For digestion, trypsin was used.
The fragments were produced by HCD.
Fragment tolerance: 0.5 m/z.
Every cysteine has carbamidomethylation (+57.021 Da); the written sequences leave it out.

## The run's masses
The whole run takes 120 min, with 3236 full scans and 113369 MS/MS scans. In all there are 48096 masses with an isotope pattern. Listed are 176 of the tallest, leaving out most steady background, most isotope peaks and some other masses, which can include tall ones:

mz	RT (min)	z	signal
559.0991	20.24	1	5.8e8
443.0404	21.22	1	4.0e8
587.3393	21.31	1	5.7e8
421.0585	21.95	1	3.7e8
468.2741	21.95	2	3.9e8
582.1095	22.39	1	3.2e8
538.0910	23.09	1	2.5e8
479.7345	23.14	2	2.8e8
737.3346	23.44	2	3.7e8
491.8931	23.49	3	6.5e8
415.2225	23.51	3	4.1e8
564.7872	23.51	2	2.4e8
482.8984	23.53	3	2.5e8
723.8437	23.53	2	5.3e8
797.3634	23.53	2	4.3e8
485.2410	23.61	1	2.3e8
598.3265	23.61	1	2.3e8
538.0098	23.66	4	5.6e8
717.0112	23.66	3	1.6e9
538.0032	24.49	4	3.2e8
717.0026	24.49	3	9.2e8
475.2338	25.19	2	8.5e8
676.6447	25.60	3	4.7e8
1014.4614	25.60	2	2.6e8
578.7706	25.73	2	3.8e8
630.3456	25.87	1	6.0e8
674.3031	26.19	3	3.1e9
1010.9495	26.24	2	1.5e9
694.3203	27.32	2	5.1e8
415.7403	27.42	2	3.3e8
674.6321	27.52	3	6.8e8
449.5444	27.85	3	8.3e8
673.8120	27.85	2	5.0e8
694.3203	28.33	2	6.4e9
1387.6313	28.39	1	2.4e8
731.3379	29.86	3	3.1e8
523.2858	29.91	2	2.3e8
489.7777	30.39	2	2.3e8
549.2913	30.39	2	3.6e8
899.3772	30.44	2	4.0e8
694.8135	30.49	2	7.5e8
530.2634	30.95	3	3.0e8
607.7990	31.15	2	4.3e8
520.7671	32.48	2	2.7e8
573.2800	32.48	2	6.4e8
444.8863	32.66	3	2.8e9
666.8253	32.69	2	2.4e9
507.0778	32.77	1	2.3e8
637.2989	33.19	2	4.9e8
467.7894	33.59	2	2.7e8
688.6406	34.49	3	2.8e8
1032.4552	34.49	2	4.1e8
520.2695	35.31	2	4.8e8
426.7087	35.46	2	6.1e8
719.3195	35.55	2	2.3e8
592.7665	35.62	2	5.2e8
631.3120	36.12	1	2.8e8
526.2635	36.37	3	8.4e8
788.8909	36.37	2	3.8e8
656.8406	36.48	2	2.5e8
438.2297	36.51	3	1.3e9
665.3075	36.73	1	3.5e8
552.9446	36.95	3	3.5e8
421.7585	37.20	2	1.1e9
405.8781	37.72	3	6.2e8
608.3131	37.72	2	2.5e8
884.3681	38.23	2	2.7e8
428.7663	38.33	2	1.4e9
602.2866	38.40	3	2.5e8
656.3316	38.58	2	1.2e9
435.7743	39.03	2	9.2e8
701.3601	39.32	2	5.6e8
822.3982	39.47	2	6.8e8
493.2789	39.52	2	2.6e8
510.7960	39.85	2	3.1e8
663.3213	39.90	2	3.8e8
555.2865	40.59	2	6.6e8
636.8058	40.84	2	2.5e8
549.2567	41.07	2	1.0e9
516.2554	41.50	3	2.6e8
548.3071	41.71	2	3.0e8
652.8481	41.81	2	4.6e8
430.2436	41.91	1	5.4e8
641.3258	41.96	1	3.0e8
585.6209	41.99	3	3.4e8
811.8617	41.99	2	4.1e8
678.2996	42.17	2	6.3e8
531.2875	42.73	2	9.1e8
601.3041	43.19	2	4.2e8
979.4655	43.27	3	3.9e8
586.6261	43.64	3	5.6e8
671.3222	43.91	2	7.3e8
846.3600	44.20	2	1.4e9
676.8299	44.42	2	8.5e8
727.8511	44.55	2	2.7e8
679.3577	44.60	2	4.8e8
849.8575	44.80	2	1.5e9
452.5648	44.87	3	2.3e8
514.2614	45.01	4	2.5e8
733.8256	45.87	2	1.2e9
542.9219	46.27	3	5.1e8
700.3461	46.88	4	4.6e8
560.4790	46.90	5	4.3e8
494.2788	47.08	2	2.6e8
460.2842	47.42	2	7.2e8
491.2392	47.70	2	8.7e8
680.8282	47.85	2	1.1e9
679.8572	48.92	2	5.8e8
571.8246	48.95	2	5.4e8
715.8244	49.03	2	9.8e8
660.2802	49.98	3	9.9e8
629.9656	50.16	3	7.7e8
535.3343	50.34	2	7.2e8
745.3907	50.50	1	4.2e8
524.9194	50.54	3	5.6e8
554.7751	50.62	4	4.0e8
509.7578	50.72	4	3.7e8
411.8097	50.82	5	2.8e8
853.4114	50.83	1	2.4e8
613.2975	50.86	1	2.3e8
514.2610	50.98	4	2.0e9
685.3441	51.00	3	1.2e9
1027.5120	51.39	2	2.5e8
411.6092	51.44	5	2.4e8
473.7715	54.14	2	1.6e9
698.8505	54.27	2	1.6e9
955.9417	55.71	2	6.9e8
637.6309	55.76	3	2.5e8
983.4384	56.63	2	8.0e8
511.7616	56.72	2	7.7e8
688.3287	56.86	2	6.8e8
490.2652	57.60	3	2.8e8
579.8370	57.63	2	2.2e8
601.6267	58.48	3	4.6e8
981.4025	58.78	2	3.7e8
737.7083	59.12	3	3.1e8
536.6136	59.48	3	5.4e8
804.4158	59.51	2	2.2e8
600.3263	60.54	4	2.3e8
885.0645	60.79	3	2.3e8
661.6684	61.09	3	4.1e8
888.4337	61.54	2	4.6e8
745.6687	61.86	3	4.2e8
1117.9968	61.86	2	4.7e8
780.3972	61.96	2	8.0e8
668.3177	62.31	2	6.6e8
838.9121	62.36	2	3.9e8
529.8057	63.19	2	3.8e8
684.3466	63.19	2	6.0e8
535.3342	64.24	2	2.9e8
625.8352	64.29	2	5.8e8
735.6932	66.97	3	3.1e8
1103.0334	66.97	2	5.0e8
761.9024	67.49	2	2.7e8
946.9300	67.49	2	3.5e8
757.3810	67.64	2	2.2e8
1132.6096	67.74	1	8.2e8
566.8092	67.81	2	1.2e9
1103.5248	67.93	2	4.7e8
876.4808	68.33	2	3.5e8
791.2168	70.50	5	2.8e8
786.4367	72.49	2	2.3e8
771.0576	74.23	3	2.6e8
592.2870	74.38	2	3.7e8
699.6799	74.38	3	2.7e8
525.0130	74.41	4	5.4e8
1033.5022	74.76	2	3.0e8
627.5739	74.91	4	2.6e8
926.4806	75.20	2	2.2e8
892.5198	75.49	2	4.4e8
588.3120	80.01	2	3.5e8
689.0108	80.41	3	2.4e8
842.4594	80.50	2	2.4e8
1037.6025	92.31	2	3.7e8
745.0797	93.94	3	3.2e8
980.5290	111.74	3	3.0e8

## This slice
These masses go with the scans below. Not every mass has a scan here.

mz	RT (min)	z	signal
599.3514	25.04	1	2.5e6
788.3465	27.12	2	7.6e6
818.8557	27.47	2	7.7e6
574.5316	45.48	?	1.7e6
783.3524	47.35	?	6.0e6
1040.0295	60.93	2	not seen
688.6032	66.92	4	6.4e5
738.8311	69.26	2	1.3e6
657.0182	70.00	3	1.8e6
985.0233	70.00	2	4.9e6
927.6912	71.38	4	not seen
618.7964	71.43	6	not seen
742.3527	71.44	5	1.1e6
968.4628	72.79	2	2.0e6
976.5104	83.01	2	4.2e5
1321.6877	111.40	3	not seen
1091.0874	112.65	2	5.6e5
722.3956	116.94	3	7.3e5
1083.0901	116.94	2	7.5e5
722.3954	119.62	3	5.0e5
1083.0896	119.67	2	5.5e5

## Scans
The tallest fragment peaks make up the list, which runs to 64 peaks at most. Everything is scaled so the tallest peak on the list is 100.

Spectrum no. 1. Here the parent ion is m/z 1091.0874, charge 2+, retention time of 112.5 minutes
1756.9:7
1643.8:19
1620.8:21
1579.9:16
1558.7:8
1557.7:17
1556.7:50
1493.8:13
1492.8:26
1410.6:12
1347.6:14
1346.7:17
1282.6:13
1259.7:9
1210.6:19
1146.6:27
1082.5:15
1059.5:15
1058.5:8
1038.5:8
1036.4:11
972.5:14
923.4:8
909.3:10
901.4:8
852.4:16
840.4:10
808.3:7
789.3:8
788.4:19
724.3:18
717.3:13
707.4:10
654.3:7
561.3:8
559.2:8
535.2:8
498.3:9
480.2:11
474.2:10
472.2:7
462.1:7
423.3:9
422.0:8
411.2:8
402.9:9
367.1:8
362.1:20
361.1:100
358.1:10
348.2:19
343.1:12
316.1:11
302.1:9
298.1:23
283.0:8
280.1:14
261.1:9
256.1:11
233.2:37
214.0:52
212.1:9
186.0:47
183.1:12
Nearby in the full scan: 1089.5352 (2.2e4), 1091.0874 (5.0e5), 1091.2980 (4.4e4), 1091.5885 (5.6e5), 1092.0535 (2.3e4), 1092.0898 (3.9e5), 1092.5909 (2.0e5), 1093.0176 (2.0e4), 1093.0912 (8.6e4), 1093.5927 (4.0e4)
Peak identities:
  361.1 b3
  214.0 b2
  186.0 a2
  1620.8 y16
  362.1 b3+i
  1210.6 y12
  852.4 y8
  1410.6 y14
  343.1 b3-H2O
  1036.4 y10
  840.4 b8-H2O
  474.2 b4
  535.2 y5
  1058.5 b10
  561.3 b5
  422.0 y4
Candidates:
  NVFISPLSISSALAM[+15.9949]VLM[+15.9949]GAK - 0.50
  NVFISPLSLSSALAM[+15.9949]VLM[+15.9949]GAK - 0.50
Mass alone cannot separate the I and L versions.

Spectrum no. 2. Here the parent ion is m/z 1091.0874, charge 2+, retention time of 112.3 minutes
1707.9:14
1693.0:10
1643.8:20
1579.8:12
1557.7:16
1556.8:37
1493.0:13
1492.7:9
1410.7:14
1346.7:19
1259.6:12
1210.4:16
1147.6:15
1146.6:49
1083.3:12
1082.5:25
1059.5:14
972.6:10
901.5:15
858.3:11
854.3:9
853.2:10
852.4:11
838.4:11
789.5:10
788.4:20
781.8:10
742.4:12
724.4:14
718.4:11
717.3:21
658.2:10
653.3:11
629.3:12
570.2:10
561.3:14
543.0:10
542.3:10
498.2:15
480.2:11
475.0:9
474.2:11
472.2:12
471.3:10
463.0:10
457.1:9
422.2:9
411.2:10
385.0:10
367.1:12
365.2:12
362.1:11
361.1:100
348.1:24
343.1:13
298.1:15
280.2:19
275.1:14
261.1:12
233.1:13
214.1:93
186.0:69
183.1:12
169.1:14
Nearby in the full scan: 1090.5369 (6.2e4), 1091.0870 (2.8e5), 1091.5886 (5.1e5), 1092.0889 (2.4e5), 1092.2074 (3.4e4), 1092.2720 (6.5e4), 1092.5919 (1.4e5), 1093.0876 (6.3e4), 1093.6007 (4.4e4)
Peak identities:
  361.1 b3
  214.1 b2
  186.0 a2
  1210.4 y12
  1410.7 y14
  275.1 y3
  1707.9 y17
  561.3 b5
  343.1 b3-H2O
  474.2 b4
  362.1 b3+i
  858.3 b8
  852.4 y8
  457.1 b4-NH3
  422.2 y4
Candidates:
  NVFISPLSISSALAM[+15.9949]VLM[+15.9949]GAK - 0.50
  NVFISPLSLSSALAM[+15.9949]VLM[+15.9949]GAK - 0.50
Mass alone cannot separate the I and L versions.

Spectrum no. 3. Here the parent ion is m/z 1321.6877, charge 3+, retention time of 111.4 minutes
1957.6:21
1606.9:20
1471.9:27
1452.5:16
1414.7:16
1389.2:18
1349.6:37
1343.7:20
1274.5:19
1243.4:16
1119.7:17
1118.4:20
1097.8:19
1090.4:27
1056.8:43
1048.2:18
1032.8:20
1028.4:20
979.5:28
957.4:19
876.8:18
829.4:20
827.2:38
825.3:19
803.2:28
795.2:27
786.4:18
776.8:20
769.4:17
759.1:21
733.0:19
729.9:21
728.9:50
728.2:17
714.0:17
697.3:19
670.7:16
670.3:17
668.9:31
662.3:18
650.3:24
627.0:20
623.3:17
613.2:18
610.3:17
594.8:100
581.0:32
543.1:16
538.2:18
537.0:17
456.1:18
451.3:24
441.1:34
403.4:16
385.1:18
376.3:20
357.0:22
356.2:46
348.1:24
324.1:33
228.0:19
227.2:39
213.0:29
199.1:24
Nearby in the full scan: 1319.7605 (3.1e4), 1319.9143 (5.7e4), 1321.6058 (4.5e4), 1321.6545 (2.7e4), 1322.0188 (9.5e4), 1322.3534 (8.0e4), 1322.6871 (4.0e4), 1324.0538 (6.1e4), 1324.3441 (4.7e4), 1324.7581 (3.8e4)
Peak identities: nothing assigned
Candidates: unidentified

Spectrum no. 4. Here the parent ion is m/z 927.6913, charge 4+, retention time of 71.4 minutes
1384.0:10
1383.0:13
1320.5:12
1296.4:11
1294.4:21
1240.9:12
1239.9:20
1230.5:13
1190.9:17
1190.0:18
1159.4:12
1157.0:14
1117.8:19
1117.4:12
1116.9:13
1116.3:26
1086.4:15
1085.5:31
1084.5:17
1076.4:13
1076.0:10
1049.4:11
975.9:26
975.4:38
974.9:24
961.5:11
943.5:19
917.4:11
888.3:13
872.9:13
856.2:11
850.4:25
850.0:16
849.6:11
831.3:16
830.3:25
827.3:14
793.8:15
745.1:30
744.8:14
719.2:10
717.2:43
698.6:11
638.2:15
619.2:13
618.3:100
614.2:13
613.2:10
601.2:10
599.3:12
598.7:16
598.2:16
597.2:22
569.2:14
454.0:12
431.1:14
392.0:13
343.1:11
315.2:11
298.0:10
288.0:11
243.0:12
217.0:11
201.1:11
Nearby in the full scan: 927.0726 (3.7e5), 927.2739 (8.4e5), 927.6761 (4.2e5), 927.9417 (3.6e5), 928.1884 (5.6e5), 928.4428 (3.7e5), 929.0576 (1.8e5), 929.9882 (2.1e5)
Peak identities:
  618.3 y5
  717.2 y6
  975.4 b17²⁺
  1085.5 y19²⁺
  1116.3 b20²⁺
  830.3 y7
  597.2 b6
  1294.4 b12
  1239.9 b22²⁺
  943.5 y8
  1190.0 b21²⁺
  793.8 b21³⁺
  569.2 a6
  744.8 b20³⁺
  1383.0 b25²⁺
  619.2 y5+i
  1230.5 y11
  392.0 y3
  1159.4 y20²⁺
  201.1 a3
  601.2 y5-NH3
Candidates:
  GGNCAHPHHQVVPFHCLPGEFVSEALLVPEGCR - 0.99

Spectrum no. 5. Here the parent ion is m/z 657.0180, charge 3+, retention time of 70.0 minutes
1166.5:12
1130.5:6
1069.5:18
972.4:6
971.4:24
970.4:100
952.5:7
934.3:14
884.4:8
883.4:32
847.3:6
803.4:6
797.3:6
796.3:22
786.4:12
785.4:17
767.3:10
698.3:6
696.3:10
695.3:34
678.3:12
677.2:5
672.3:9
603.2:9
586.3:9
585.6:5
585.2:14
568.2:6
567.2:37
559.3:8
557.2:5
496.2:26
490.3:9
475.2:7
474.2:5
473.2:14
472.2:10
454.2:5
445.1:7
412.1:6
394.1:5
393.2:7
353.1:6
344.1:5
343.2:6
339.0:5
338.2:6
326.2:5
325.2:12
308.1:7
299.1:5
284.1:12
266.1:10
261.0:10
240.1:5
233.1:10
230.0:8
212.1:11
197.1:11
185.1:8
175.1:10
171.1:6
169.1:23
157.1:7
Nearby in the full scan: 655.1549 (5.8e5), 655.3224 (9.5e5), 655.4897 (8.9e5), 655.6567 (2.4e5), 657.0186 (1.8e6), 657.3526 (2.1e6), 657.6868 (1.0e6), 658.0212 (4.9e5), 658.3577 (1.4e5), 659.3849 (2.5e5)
Peak identities:
  970.4 y9
  567.2 y5
  695.3 y6
  883.4 y8
  496.2 y4
  971.4 y9+i
  796.3 y7
  1069.5 y10
  785.4 b7-H2O
  585.2 b5-H2O
  473.2 b4-NH3
  284.1 y5²⁺
  1166.5 y11
  678.3 y6-NH3
  325.2 b3-H2O
  212.1 b2-H2O
  175.1 y1
  696.3 y6+i
  472.2 b4-H2O
  490.3 b4
  603.2 b5
  884.4 y8+i
  230.0 b2
  952.5 y9-H2O
  157.1 y1-H2O
  797.3 y7+i
  343.2 b3
  338.2 y2
  803.4 b7
  698.3 b6-H2O
  568.2 y5+i
  474.2 b4-NH3+i
  677.2 y6-H2O
Candidates:
  QTIFLLSPVSSTQAGTYR - 0.99

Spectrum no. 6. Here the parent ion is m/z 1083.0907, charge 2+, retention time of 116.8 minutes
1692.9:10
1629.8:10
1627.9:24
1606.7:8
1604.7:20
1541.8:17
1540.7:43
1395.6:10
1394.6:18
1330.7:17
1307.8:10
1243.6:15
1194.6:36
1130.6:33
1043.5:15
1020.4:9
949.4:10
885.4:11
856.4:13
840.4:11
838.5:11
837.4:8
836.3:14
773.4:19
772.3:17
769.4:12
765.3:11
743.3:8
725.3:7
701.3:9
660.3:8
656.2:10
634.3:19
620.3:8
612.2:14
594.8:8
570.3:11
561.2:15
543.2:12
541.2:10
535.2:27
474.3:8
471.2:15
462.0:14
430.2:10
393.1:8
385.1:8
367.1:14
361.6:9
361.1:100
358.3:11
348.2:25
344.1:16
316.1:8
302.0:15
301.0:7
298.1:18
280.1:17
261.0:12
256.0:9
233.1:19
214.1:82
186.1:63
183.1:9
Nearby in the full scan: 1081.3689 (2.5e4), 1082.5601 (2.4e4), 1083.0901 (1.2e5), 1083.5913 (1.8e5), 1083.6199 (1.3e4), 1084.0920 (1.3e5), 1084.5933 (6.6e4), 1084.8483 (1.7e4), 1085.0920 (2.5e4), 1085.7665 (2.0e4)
Peak identities:
  361.1 b3
  214.1 b2
  186.1 a2
  1194.6 y12
  535.2 y5
  1604.7 y16
  634.3 y6
  1394.6 y14
  344.1 b3-NH3
  561.2 b5
  836.3 y8
  543.2 b5-H2O
  765.3 y7
  840.4 b8-H2O
  1395.6 y14+i
  949.4 y9
  1020.4 y10
  743.3 a7
  474.3 b4
Candidates:
  NVFISPLSISSALAMVLM[+15.9949]GAK - 0.50
  NVFISPLSLSSALAMVLM[+15.9949]GAK - 0.50
Mass alone cannot separate the I and L versions.

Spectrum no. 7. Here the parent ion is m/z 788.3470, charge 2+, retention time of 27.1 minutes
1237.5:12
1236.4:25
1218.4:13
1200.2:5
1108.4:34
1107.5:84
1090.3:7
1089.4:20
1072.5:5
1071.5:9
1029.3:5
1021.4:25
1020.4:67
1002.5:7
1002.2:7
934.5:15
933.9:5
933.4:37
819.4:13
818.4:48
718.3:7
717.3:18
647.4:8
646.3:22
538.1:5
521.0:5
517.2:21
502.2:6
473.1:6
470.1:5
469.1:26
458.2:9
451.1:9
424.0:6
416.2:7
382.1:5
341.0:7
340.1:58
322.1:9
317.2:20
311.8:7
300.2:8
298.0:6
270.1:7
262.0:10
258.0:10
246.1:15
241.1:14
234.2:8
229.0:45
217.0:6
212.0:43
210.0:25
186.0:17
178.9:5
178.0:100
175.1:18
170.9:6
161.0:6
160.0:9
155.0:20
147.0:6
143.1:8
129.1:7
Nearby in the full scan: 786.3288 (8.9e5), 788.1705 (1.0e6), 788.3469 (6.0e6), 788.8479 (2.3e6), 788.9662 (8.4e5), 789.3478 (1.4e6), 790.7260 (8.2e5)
Peak identities:
  1107.5 y11
  1020.4 y10
  340.1 b4
  818.4 y8
  229.0 y2-NH3
  212.0 b3
  933.4 y9
  1108.4 y11+i
  469.1 b5
  1236.4 y12
  1021.4 y10+i
  646.3 y6
  517.2 y5
  155.0 b2
  1089.4 y11-H2O
  317.2 y3
  175.1 y1
  717.3 y7
  246.1 y2
  1218.4 y12-H2O
  819.4 y8+i
  1237.5 y12+i
  451.1 b5-H2O
  322.1 b4-H2O
  458.2 y9-H2O²⁺
  300.2 y3-NH3
  647.4 y6+i
  718.3 y7+i
  416.2 y4
  1002.5 y10-H2O
  1090.3 y11-H2O+i
  538.1 b6-H2O
  470.1 b5+i
Candidates:
  GD[-18.0106]GQESSDTAETVAAR - 0.85

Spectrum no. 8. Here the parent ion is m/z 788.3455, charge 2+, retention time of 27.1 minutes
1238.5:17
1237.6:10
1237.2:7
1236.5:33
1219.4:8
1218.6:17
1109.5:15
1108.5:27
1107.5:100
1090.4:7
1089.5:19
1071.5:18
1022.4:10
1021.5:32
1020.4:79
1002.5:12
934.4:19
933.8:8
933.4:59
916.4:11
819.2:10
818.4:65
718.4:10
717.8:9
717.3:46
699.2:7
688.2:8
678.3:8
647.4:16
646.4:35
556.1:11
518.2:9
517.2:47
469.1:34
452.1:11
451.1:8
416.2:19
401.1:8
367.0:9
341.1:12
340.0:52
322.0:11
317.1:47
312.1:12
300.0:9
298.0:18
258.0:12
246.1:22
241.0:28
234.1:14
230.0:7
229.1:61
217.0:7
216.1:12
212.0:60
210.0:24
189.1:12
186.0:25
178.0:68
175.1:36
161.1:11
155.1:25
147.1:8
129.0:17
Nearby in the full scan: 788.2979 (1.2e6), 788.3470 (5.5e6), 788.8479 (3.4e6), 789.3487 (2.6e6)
Same precursor as scan 7 and at about the same time. Recurring here: that scan's y5, y6, y7, y8, y9, y10, y11 and y12.
Peak identities:
  1107.5 y11
  1020.4 y10
  818.4 y8
  229.1 y2-NH3
  212.0 b3
  933.4 y9
  340.0 b4
  317.1 y3
  517.2 y5
  717.3 y7
  175.1 y1
  646.4 y6
  469.1 b5
  1236.5 y12
  1021.5 y10+i
  1108.5 y11+i
  155.1 b2
  246.1 y2
  416.2 y4
  1089.5 y11-H2O
  1218.6 y12-H2O
  647.4 y6+i
  312.1 a4
  1002.5 y10-H2O
  916.4 y9-NH3
  452.1 b5-NH3
  322.0 b4-H2O
  556.1 b6
  819.2 y8+i
  518.2 y5+i
  300.0 y3-NH3
  451.1 b5-H2O
  699.2 y7-H2O
Candidates:
  GD[-18.0106]GQESSDTAETVAAR - 0.85

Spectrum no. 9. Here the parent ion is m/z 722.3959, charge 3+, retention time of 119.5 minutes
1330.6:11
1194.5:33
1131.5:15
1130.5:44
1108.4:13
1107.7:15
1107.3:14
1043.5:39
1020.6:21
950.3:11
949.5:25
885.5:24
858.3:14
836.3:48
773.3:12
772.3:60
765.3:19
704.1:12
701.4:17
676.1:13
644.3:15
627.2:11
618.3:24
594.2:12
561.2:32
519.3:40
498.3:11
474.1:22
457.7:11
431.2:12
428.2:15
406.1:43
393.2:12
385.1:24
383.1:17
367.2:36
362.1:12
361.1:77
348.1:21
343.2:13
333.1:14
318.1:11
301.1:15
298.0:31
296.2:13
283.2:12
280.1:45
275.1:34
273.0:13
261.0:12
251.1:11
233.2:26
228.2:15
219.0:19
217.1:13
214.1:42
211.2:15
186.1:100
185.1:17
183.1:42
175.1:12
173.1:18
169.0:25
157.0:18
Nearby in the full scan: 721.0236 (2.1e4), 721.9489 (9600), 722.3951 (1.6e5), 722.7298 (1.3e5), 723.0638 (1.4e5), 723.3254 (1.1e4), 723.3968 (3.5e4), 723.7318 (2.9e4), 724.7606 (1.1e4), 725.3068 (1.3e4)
Peak identities:
  186.1 a2
  361.1 b3
  836.3 y8
  406.1 y4
  214.1 b2
  519.3 y5
  275.1 y3
  1194.5 y12
  561.2 b5
  949.5 y9
  618.3 y6
  474.1 b4
  1020.6 y10
  765.3 y7
  383.1 y7²⁺
  701.4 b14²⁺
  333.1 a3
  343.2 b3-H2O
  362.1 b3+i
  950.3 y9+i
Candidates:
  NVFISPLSISSALAM[+15.9949]VLMGAK - 0.50
  NVFISPLSLSSALAM[+15.9949]VLMGAK - 0.50
Mass alone cannot separate the I and L versions.

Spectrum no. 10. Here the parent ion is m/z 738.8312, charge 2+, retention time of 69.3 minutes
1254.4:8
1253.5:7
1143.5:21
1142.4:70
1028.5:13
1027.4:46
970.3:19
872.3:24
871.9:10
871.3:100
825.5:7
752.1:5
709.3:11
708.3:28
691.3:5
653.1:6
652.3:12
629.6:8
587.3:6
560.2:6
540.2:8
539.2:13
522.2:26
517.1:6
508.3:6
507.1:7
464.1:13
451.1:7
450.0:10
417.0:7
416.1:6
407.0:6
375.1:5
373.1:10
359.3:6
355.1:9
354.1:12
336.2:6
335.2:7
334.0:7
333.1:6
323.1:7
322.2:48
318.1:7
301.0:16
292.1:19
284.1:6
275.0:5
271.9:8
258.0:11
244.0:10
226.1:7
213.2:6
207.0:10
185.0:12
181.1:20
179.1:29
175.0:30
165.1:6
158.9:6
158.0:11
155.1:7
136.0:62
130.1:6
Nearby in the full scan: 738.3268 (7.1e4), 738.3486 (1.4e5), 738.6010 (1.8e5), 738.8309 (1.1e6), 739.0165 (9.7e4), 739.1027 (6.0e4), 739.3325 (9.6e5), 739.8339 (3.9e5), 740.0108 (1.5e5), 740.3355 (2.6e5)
Peak identities:
  871.3 y6
  1142.4 y9
  136.0 immonium Y
  322.2 y2
  1027.4 y8
  175.0 y1
  179.1 a1
  708.3 y5
  522.2 y4
  1143.5 y9+i
  970.3 y7
  1028.5 y8+i
  158.0 y1-NH3
  709.3 y5+i
  450.0 b3
  207.0 b1
  335.2 b2
  1253.5 y10-NH3
  318.1 b2-NH3
  507.1 b4
  451.1 y3
  691.3 y5-NH3
Candidates:
  [+43.0058]-YQDGVYWAEFR - 0.85

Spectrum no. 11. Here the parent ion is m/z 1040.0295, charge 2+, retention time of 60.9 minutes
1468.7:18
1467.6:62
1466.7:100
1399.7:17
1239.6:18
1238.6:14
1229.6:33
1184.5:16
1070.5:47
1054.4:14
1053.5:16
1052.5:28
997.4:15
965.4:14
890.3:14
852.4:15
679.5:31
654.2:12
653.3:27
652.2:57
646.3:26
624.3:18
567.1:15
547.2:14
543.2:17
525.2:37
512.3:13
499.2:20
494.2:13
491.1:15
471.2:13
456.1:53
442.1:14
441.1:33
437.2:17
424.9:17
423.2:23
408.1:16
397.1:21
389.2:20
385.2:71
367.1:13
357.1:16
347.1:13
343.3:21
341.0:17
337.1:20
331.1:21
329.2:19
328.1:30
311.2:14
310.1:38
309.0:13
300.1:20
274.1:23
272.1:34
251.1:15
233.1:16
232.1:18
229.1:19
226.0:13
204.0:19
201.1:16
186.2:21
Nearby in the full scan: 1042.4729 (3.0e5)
Peak identities:
  1466.7 y14
  1467.6 y14+i
  1070.5 y10
  272.1 a3
  1052.5 y10-H2O
  646.3 y6
  300.1 b3
  499.2 b5
  229.1 b2
  232.1 y2
  1184.5 y11
  201.1 a2
  547.2 y5
  471.2 a5
  347.1 y3
Candidates:
  VEAAQLPGQNPIVDVAEDGR picked at isotope +1 - 0.99

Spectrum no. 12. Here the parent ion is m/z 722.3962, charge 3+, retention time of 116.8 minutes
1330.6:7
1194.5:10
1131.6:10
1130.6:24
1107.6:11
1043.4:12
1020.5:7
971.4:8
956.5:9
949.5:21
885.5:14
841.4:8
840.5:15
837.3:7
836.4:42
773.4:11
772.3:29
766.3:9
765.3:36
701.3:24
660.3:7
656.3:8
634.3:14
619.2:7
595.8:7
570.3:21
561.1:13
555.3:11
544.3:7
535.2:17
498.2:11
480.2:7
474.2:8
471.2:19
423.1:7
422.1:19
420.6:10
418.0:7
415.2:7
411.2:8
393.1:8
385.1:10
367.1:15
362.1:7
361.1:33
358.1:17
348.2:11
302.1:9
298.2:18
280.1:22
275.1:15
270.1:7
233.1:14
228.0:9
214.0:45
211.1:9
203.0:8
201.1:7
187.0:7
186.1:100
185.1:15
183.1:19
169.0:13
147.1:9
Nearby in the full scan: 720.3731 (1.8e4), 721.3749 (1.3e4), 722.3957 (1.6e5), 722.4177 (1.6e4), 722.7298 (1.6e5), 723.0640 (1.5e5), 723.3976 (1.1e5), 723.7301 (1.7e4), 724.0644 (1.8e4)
Peak identities:
  186.1 a2
  214.0 b2
  836.4 y8
  765.3 y7
  361.1 b3
  701.3 b14²⁺
  949.5 y9
  422.1 y4
  535.2 y5
  840.5 b8-H2O
  275.1 y3
  634.3 y6
  561.1 b5
  1107.6 y11
  1194.5 y12
  147.1 y1
  656.3 b13-H2O²⁺
  971.4 b9
  474.2 b4
  362.1 b3+i
  201.1 y2-NH3
  544.3 b5-NH3
  423.1 y4+i
  837.3 y8+i
  1020.5 y10
Candidates:
  NVFISPLSISSALAMVLM[+15.9949]GAK - 0.50
  NVFISPLSLSSALAMVLM[+15.9949]GAK - 0.50
Mass alone cannot separate the I and L versions.

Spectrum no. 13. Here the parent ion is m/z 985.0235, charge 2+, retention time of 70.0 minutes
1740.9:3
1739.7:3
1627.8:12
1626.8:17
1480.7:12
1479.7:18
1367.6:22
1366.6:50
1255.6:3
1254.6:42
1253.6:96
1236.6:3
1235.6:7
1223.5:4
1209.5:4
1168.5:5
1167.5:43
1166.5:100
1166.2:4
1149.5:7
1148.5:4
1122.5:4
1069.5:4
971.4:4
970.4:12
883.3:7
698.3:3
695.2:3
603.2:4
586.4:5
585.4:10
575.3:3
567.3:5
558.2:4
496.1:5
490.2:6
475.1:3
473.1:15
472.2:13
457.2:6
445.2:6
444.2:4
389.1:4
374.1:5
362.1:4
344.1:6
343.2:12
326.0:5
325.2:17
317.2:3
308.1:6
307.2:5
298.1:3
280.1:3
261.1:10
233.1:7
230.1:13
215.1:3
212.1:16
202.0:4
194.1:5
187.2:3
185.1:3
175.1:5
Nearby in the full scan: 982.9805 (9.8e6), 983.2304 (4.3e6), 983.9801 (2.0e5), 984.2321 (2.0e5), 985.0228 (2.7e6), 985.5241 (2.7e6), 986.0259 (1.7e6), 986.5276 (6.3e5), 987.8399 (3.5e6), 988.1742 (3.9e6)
Same neutral mass as scan 5, in a different charge state and at about the same time. Recurring here: that scan's b5, y1, y4, y5, y6, y8, y9 and y11.
Peak identities:
  1166.5 y11
  1253.6 y12
  1366.6 y13
  1167.5 y11+i
  1254.6 y12+i
  1367.6 y13+i
  1479.7 y14
  1626.8 y15
  325.2 b3-H2O
  212.1 b2-H2O
  473.1 b4-NH3
  472.2 b4-H2O
  230.1 b2
  1480.7 y14+i
  1627.8 y15+i
  343.2 b3
  970.4 y9
  585.4 b5-H2O
  1149.5 y11-NH3
  1235.6 y12-H2O
  883.3 y8
  490.2 b4
  175.1 y1
  496.1 y4
  567.3 y5
  1148.5 y11-H2O
  202.0 a2
  971.4 y9+i
  603.2 b5
  575.3 a5
  695.2 y6
  698.3 b6-H2O
  1739.7 y16
  1740.9 y16+i
Candidates:
  QTIFLLSPVSSTQAGTYR - 0.99

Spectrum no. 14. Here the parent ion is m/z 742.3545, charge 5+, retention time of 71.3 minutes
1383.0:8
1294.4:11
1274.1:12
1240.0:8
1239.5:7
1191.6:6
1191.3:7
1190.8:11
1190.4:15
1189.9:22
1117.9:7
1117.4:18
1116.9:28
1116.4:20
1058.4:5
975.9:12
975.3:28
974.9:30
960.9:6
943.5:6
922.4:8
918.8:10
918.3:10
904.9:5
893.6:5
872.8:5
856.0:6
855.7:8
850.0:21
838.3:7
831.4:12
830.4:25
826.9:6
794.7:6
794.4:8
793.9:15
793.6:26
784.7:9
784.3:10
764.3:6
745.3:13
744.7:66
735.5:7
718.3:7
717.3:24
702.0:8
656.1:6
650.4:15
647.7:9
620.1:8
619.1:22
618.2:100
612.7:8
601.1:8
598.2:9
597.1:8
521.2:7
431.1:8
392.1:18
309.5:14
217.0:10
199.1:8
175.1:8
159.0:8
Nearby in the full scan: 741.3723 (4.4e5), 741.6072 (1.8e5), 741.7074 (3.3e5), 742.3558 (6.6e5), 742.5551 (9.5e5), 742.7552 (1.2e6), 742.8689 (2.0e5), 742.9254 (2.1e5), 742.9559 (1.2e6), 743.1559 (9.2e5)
The same neutral mass as scan 4, at another charge and at about the same time. Recurring here: that scan's b21³⁺, b22²⁺, b25²⁺, y3, y5, y6, y7 and y8.
Peak identities:
  618.2 y5
  744.7 b20³⁺
  974.9 b17²⁺
  1116.9 b20²⁺
  830.4 y7
  717.3 y6
  619.1 y5+i
  1189.9 b21²⁺
  392.1 y3
  793.9 b21³⁺
  650.4 b17³⁺
  831.4 y7+i
  1274.1 b23-H2O²⁺
  1294.4 b12
  918.3 b16²⁺
  598.2 b11²⁺
  647.7 b12²⁺
  601.1 y5-NH3
  1240.0 b22²⁺
  175.1 y1
  612.7 b16³⁺
  597.1 b6
  1383.0 b25²⁺
  521.2 y4
  718.3 y6+i
  943.5 y8
Candidates:
  GGNCAHPHHQVVPFHCLPGEFVSEALLVPEGCR - 0.99

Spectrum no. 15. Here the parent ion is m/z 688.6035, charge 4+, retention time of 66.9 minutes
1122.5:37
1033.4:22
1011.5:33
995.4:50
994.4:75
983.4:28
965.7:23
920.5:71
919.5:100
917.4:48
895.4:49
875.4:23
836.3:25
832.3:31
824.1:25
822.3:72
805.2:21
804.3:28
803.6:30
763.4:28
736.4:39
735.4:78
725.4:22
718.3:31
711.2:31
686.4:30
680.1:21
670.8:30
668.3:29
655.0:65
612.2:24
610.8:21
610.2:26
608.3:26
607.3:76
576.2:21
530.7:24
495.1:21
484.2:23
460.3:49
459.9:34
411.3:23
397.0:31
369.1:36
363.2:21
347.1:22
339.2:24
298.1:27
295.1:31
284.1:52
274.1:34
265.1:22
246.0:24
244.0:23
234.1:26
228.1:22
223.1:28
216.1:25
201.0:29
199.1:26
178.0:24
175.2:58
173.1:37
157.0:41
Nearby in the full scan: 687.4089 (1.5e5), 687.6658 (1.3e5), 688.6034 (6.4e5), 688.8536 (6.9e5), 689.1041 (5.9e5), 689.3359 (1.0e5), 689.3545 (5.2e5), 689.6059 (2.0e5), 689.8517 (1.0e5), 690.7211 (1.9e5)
Peak identities:
  919.5 y8
  735.4 y6
  607.3 y5
  994.4 b9
  822.3 y7
  920.5 y8+i
  175.2 y1
  995.4 b9+i
  895.4 b8
  460.3 y4
  917.4 b17²⁺
  157.0 y1-H2O
  736.4 y6+i
  1122.5 b10
  274.1 b2
  803.6 b15²⁺
  804.3 y7-H2O
  298.1 b5²⁺
  608.3 y5+i
  246.0 a2
  965.7 b18²⁺
  1033.4 y9
  347.1 y3
  610.8 b11²⁺
  363.2 b6²⁺
Candidates:
  CIIHAENGVKPEGLSLNPSQFLGDR - 0.99

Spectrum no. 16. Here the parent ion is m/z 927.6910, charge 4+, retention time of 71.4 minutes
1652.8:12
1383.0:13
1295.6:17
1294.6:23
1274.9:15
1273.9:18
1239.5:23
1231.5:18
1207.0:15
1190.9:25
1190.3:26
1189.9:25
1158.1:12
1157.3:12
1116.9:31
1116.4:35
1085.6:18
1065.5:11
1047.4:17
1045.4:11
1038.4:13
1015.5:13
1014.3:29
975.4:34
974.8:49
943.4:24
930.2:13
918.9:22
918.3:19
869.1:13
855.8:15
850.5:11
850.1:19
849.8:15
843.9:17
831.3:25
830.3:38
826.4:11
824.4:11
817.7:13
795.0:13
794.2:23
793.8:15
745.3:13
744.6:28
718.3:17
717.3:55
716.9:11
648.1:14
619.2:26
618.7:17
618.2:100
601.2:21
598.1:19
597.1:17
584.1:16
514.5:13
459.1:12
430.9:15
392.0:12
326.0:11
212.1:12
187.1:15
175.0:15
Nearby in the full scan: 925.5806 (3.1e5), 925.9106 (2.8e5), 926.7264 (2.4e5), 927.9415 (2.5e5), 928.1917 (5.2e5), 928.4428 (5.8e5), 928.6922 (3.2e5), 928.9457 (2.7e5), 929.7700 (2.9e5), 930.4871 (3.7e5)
Same precursor as scan 4 and at about the same time. The peaks in common include that scan's b22²⁺, b25²⁺, y3, y5, y6, y7, y8 and y19²⁺.
Peak identities:
  618.2 y5
  717.3 y6
  974.8 b17²⁺
  830.3 y7
  1116.4 b20²⁺
  1190.3 b21²⁺
  943.4 y8
  1239.5 b22²⁺
  1294.6 b12
  918.9 b16²⁺
  601.2 y5-NH3
  598.1 b11²⁺
  1085.6 y19²⁺
  718.3 y6+i
  1295.6 b12+i
  597.1 b6
  855.8 b23³⁺
  793.8 b21³⁺
  175.0 y1
  1383.0 b25²⁺
  212.1 b3-NH3
  392.0 y3
Candidates:
  GGNCAHPHHQVVPFHCLPGEFVSEALLVPEGCR - 0.99

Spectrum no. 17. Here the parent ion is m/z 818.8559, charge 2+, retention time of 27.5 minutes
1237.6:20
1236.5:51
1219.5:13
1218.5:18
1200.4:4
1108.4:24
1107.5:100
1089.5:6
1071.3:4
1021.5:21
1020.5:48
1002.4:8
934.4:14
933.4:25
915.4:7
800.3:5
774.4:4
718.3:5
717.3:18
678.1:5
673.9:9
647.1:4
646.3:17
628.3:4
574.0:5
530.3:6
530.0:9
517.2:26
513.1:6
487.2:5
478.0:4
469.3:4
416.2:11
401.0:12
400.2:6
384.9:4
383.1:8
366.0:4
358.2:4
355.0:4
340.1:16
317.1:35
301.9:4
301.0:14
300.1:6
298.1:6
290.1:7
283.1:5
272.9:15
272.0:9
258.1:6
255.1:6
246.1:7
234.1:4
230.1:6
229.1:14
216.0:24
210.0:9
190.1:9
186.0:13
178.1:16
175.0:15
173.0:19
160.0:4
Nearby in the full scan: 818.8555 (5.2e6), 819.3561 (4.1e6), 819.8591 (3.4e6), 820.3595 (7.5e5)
Relative to scan 7, this peptide measures about 61.02 Da heavier. The peaks in common include scan 7's y4, y5, y6, y7, y9, y10, y11 and y12. Moved by the same mass: scan 7's b2 to 216.0, b3 to 272.9, b4 to 401.0, b5 to 530.0.
Peak identities:
  1107.5 y11
  1236.5 y12
  1020.5 y10
  317.1 y3
  517.2 y5
  933.4 y9
  216.0 b2
  1108.4 y11+i
  1021.5 y10+i
  1237.6 y12+i
  717.3 y7
  1218.5 y12-H2O
  646.3 y6
  272.9 b3
  175.0 y1
  229.1 y2-NH3
  934.4 y9+i
  401.0 b4
  416.2 y4
  673.9 y13-H2O²⁺
  530.0 b5
  383.1 b4-H2O
  1002.4 y10-H2O
  246.1 y2
  915.4 y9-H2O
  1089.5 y11-H2O
  300.1 y3-NH3
  513.1 b5-NH3
  255.1 b3-H2O
  718.3 y7+i
  800.3 y8-H2O
  628.3 y6-H2O
Candidates:
  [+43.0058]-GDGQESSDTAETVAAR - 0.70

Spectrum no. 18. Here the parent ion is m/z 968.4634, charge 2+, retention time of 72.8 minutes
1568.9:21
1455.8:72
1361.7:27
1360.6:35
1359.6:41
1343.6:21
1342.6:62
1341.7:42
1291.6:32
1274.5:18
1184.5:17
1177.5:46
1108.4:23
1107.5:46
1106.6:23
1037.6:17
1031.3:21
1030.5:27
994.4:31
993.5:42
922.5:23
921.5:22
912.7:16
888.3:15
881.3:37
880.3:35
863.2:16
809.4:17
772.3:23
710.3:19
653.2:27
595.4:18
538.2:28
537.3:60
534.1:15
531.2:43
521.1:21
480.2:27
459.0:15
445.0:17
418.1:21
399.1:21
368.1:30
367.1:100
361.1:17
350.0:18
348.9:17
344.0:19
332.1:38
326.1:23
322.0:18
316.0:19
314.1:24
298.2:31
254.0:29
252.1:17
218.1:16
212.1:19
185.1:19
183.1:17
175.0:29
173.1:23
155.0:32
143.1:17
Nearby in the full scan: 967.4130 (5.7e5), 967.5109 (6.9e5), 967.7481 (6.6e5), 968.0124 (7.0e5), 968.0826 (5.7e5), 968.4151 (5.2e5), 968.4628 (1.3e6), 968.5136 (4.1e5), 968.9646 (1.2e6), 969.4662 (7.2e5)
Peak identities:
  1177.5 y10
  531.2 y5
  1291.6 y11
  298.2 b3-H2O
  1030.5 y9
  772.3 y7
  173.1 a2
  1031.3 y9+i
  418.1 y4
  316.0 b3
  1274.5 b11-H2O or y11-NH3
  183.1 b2-H2O
  445.0 b4
  218.1 y2
  888.3 b8-H2O
Candidates:
  EADESLNFEEQILEAAK - 0.90

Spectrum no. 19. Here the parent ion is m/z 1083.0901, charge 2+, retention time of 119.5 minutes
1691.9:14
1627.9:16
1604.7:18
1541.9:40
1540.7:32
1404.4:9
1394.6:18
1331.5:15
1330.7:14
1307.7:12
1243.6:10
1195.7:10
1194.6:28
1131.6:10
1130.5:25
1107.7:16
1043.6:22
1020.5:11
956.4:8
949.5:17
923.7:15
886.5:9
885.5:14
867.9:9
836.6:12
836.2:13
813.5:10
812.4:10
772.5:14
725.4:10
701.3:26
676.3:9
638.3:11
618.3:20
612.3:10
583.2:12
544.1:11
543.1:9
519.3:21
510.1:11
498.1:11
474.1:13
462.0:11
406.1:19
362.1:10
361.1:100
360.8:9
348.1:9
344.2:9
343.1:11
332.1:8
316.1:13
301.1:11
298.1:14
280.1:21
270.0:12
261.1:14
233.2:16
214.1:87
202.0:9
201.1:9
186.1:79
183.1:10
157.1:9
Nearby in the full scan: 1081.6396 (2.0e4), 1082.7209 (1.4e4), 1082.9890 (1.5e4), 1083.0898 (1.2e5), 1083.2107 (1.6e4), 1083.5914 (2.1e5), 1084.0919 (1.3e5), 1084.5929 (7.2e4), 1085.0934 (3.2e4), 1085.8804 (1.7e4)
Peak identities:
  361.1 b3
  214.1 b2
  186.1 a2
  1194.6 y12
  519.3 y5
  618.3 y6
  406.1 y4
  1604.7 y16
  1394.6 y14
  949.5 y9
  1107.7 y11
  1691.9 y17
  474.1 b4
  1307.7 y13
  343.1 b3-H2O
  1020.5 y10
  362.1 b3+i
  1195.7 y12+i
  201.1 y2-NH3
Candidates:
  NVFISPLSISSALAM[+15.9949]VLMGAK - 0.50
  NVFISPLSLSSALAM[+15.9949]VLMGAK - 0.50
Mass alone cannot separate the I and L versions.

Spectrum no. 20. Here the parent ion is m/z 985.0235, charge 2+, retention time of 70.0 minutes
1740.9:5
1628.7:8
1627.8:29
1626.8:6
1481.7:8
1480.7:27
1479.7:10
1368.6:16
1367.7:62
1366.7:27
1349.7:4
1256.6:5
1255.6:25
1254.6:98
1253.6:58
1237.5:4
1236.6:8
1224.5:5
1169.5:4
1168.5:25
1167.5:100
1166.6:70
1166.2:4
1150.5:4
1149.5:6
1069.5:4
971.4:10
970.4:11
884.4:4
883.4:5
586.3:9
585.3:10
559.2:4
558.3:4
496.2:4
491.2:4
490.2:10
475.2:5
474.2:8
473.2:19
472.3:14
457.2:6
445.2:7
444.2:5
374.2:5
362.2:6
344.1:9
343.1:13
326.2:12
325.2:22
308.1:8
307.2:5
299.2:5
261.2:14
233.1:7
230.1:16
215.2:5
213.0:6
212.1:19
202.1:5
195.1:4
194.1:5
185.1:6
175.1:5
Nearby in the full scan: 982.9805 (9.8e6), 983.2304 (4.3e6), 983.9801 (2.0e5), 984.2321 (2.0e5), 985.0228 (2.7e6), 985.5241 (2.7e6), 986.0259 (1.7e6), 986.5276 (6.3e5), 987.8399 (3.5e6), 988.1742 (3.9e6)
Same precursor as scan 13 and at about the same time. Recurring here: that scan's y1, y4, y9, y11, y12, y13, y14 and y15.
Peak identities:
  1166.6 y11
  1253.6 y12
  1366.7 y13
  325.2 b3-H2O
  473.2 b4-NH3
  212.1 b2-H2O
  230.1 b2
  472.3 b4-H2O
  343.1 b3
  970.4 y9
  490.2 b4
  1479.7 y14
  585.3 b5-H2O
  1236.6 y12-NH3
  474.2 b4-NH3+i
  1626.8 y15
  1149.5 y11-NH3
  175.1 y1
  202.1 a2
  491.2 b4+i
  1150.5 y11-NH3+i
  1349.7 y13-NH3
  1237.5 y12-NH3+i
  496.2 y4
Candidates:
  QTIFLLSPVSSTQAGTYR - 0.99

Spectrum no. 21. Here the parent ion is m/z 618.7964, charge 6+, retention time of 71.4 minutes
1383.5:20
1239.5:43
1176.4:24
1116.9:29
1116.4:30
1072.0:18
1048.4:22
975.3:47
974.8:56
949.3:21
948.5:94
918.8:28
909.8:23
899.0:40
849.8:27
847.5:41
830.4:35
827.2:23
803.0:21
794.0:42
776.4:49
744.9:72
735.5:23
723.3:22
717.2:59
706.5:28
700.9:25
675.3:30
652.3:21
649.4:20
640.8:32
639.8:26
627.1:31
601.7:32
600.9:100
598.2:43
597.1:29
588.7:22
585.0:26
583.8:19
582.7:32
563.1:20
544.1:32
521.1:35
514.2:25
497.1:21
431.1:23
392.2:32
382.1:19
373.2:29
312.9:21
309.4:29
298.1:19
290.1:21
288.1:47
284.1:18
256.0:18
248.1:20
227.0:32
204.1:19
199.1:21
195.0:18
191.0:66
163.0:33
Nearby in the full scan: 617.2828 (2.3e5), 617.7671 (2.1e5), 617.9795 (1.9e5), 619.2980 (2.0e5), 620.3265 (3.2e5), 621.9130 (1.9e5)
Same neutral mass as scan 16, at another charge and at about the same time. Shared peaks include that scan's b17²⁺, b20²⁺, b21³⁺, b22²⁺, b25²⁺, y3, y6 and y7.
Peak identities:
  744.9 b20³⁺
  717.2 y6
  974.8 b17²⁺
  598.2 b11²⁺
  1239.5 b22²⁺
  794.0 b21³⁺
  899.0 b24³⁺
  830.4 y7
  521.1 y4
  392.2 y3
  1116.4 b20²⁺
  597.1 b6
  918.8 b16²⁺
  1383.5 b25²⁺
Candidates:
  GGNCAHPHHQVVPFHCLPGEFVSEALLVPEGCR - 0.90

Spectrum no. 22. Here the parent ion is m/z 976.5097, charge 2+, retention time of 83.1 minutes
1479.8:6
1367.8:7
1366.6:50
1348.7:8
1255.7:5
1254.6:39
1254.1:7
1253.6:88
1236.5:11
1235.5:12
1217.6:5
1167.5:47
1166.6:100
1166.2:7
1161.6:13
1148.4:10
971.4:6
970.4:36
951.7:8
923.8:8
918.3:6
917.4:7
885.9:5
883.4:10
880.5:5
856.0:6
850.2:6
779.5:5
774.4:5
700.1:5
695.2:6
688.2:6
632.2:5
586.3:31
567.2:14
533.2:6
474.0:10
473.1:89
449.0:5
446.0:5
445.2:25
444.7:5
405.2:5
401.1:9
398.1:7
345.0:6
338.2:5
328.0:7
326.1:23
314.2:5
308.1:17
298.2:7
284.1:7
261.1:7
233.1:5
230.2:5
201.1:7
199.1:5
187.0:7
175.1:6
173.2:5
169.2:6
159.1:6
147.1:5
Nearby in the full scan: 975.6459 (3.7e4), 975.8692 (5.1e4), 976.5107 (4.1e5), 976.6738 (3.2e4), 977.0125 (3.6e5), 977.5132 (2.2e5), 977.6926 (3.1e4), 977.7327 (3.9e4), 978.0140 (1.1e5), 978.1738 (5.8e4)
Compared with scan 5, the neutral mass is about 17.03 Da lighter. Shared peaks include scan 5's y1, y2, y5, y6, y9 and y11. Moved by the same mass: that scan's b3 to 326.1, b4 to 473.1, b5 to 586.3.
Peak identities:
  1166.6 y11
  473.1 b4
  1253.6 y12
  1366.6 y13
  1167.5 y11+i
  970.4 y9
  586.3 b5
  445.2 a4
  326.1 b3
  308.1 b3-H2O
  567.2 y5
  1235.5 y12-H2O
  883.4 y8 or b8
  1148.4 y11-H2O
  474.0 b4+i
  1348.7 y13-H2O
  298.2 a3
  1479.8 y14
  175.1 y1
  695.2 y6
  971.4 y9+i
  338.2 y2
Candidates:
  [-17.0265]-QTIFLLSPVSSTQAGTYR - 0.99

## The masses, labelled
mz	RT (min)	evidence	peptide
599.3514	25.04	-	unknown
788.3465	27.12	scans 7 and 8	GD[-18.0106]GQESSDTAETVAAR
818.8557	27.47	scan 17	[+43.0058]-GDGQESSDTAETVAAR (uncertain)
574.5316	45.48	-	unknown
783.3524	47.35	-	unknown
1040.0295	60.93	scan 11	VEAAQLPGQNPIVDVAEDGR picked at isotope +1
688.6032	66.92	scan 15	CIIHAENGVKPEGLSLNPSQFLGDR
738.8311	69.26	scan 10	[+43.0058]-YQDGVYWAEFR
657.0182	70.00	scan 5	QTIFLLSPVSSTQAGTYR
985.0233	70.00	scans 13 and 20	QTIFLLSPVSSTQAGTYR
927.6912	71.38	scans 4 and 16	GGNCAHPHHQVVPFHCLPGEFVSEALLVPEGCR
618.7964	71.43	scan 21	GGNCAHPHHQVVPFHCLPGEFVSEALLVPEGCR
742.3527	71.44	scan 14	GGNCAHPHHQVVPFHCLPGEFVSEALLVPEGCR
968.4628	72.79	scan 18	EADESLNFEEQILEAAK
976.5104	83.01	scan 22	[-17.0265]-QTIFLLSPVSSTQAGTYR
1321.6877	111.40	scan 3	unknown
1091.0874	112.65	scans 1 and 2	NVFISPLSISSALAM[+15.9949]VLM[+15.9949]GAK (I or L uncertain)
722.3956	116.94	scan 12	NVFISPLSISSALAMVLM[+15.9949]GAK (I or L uncertain)
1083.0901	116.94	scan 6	NVFISPLSISSALAMVLM[+15.9949]GAK (I or L uncertain)
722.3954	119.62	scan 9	NVFISPLSISSALAM[+15.9949]VLMGAK (I or L uncertain)
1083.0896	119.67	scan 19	NVFISPLSISSALAM[+15.9949]VLMGAK (I or L uncertain)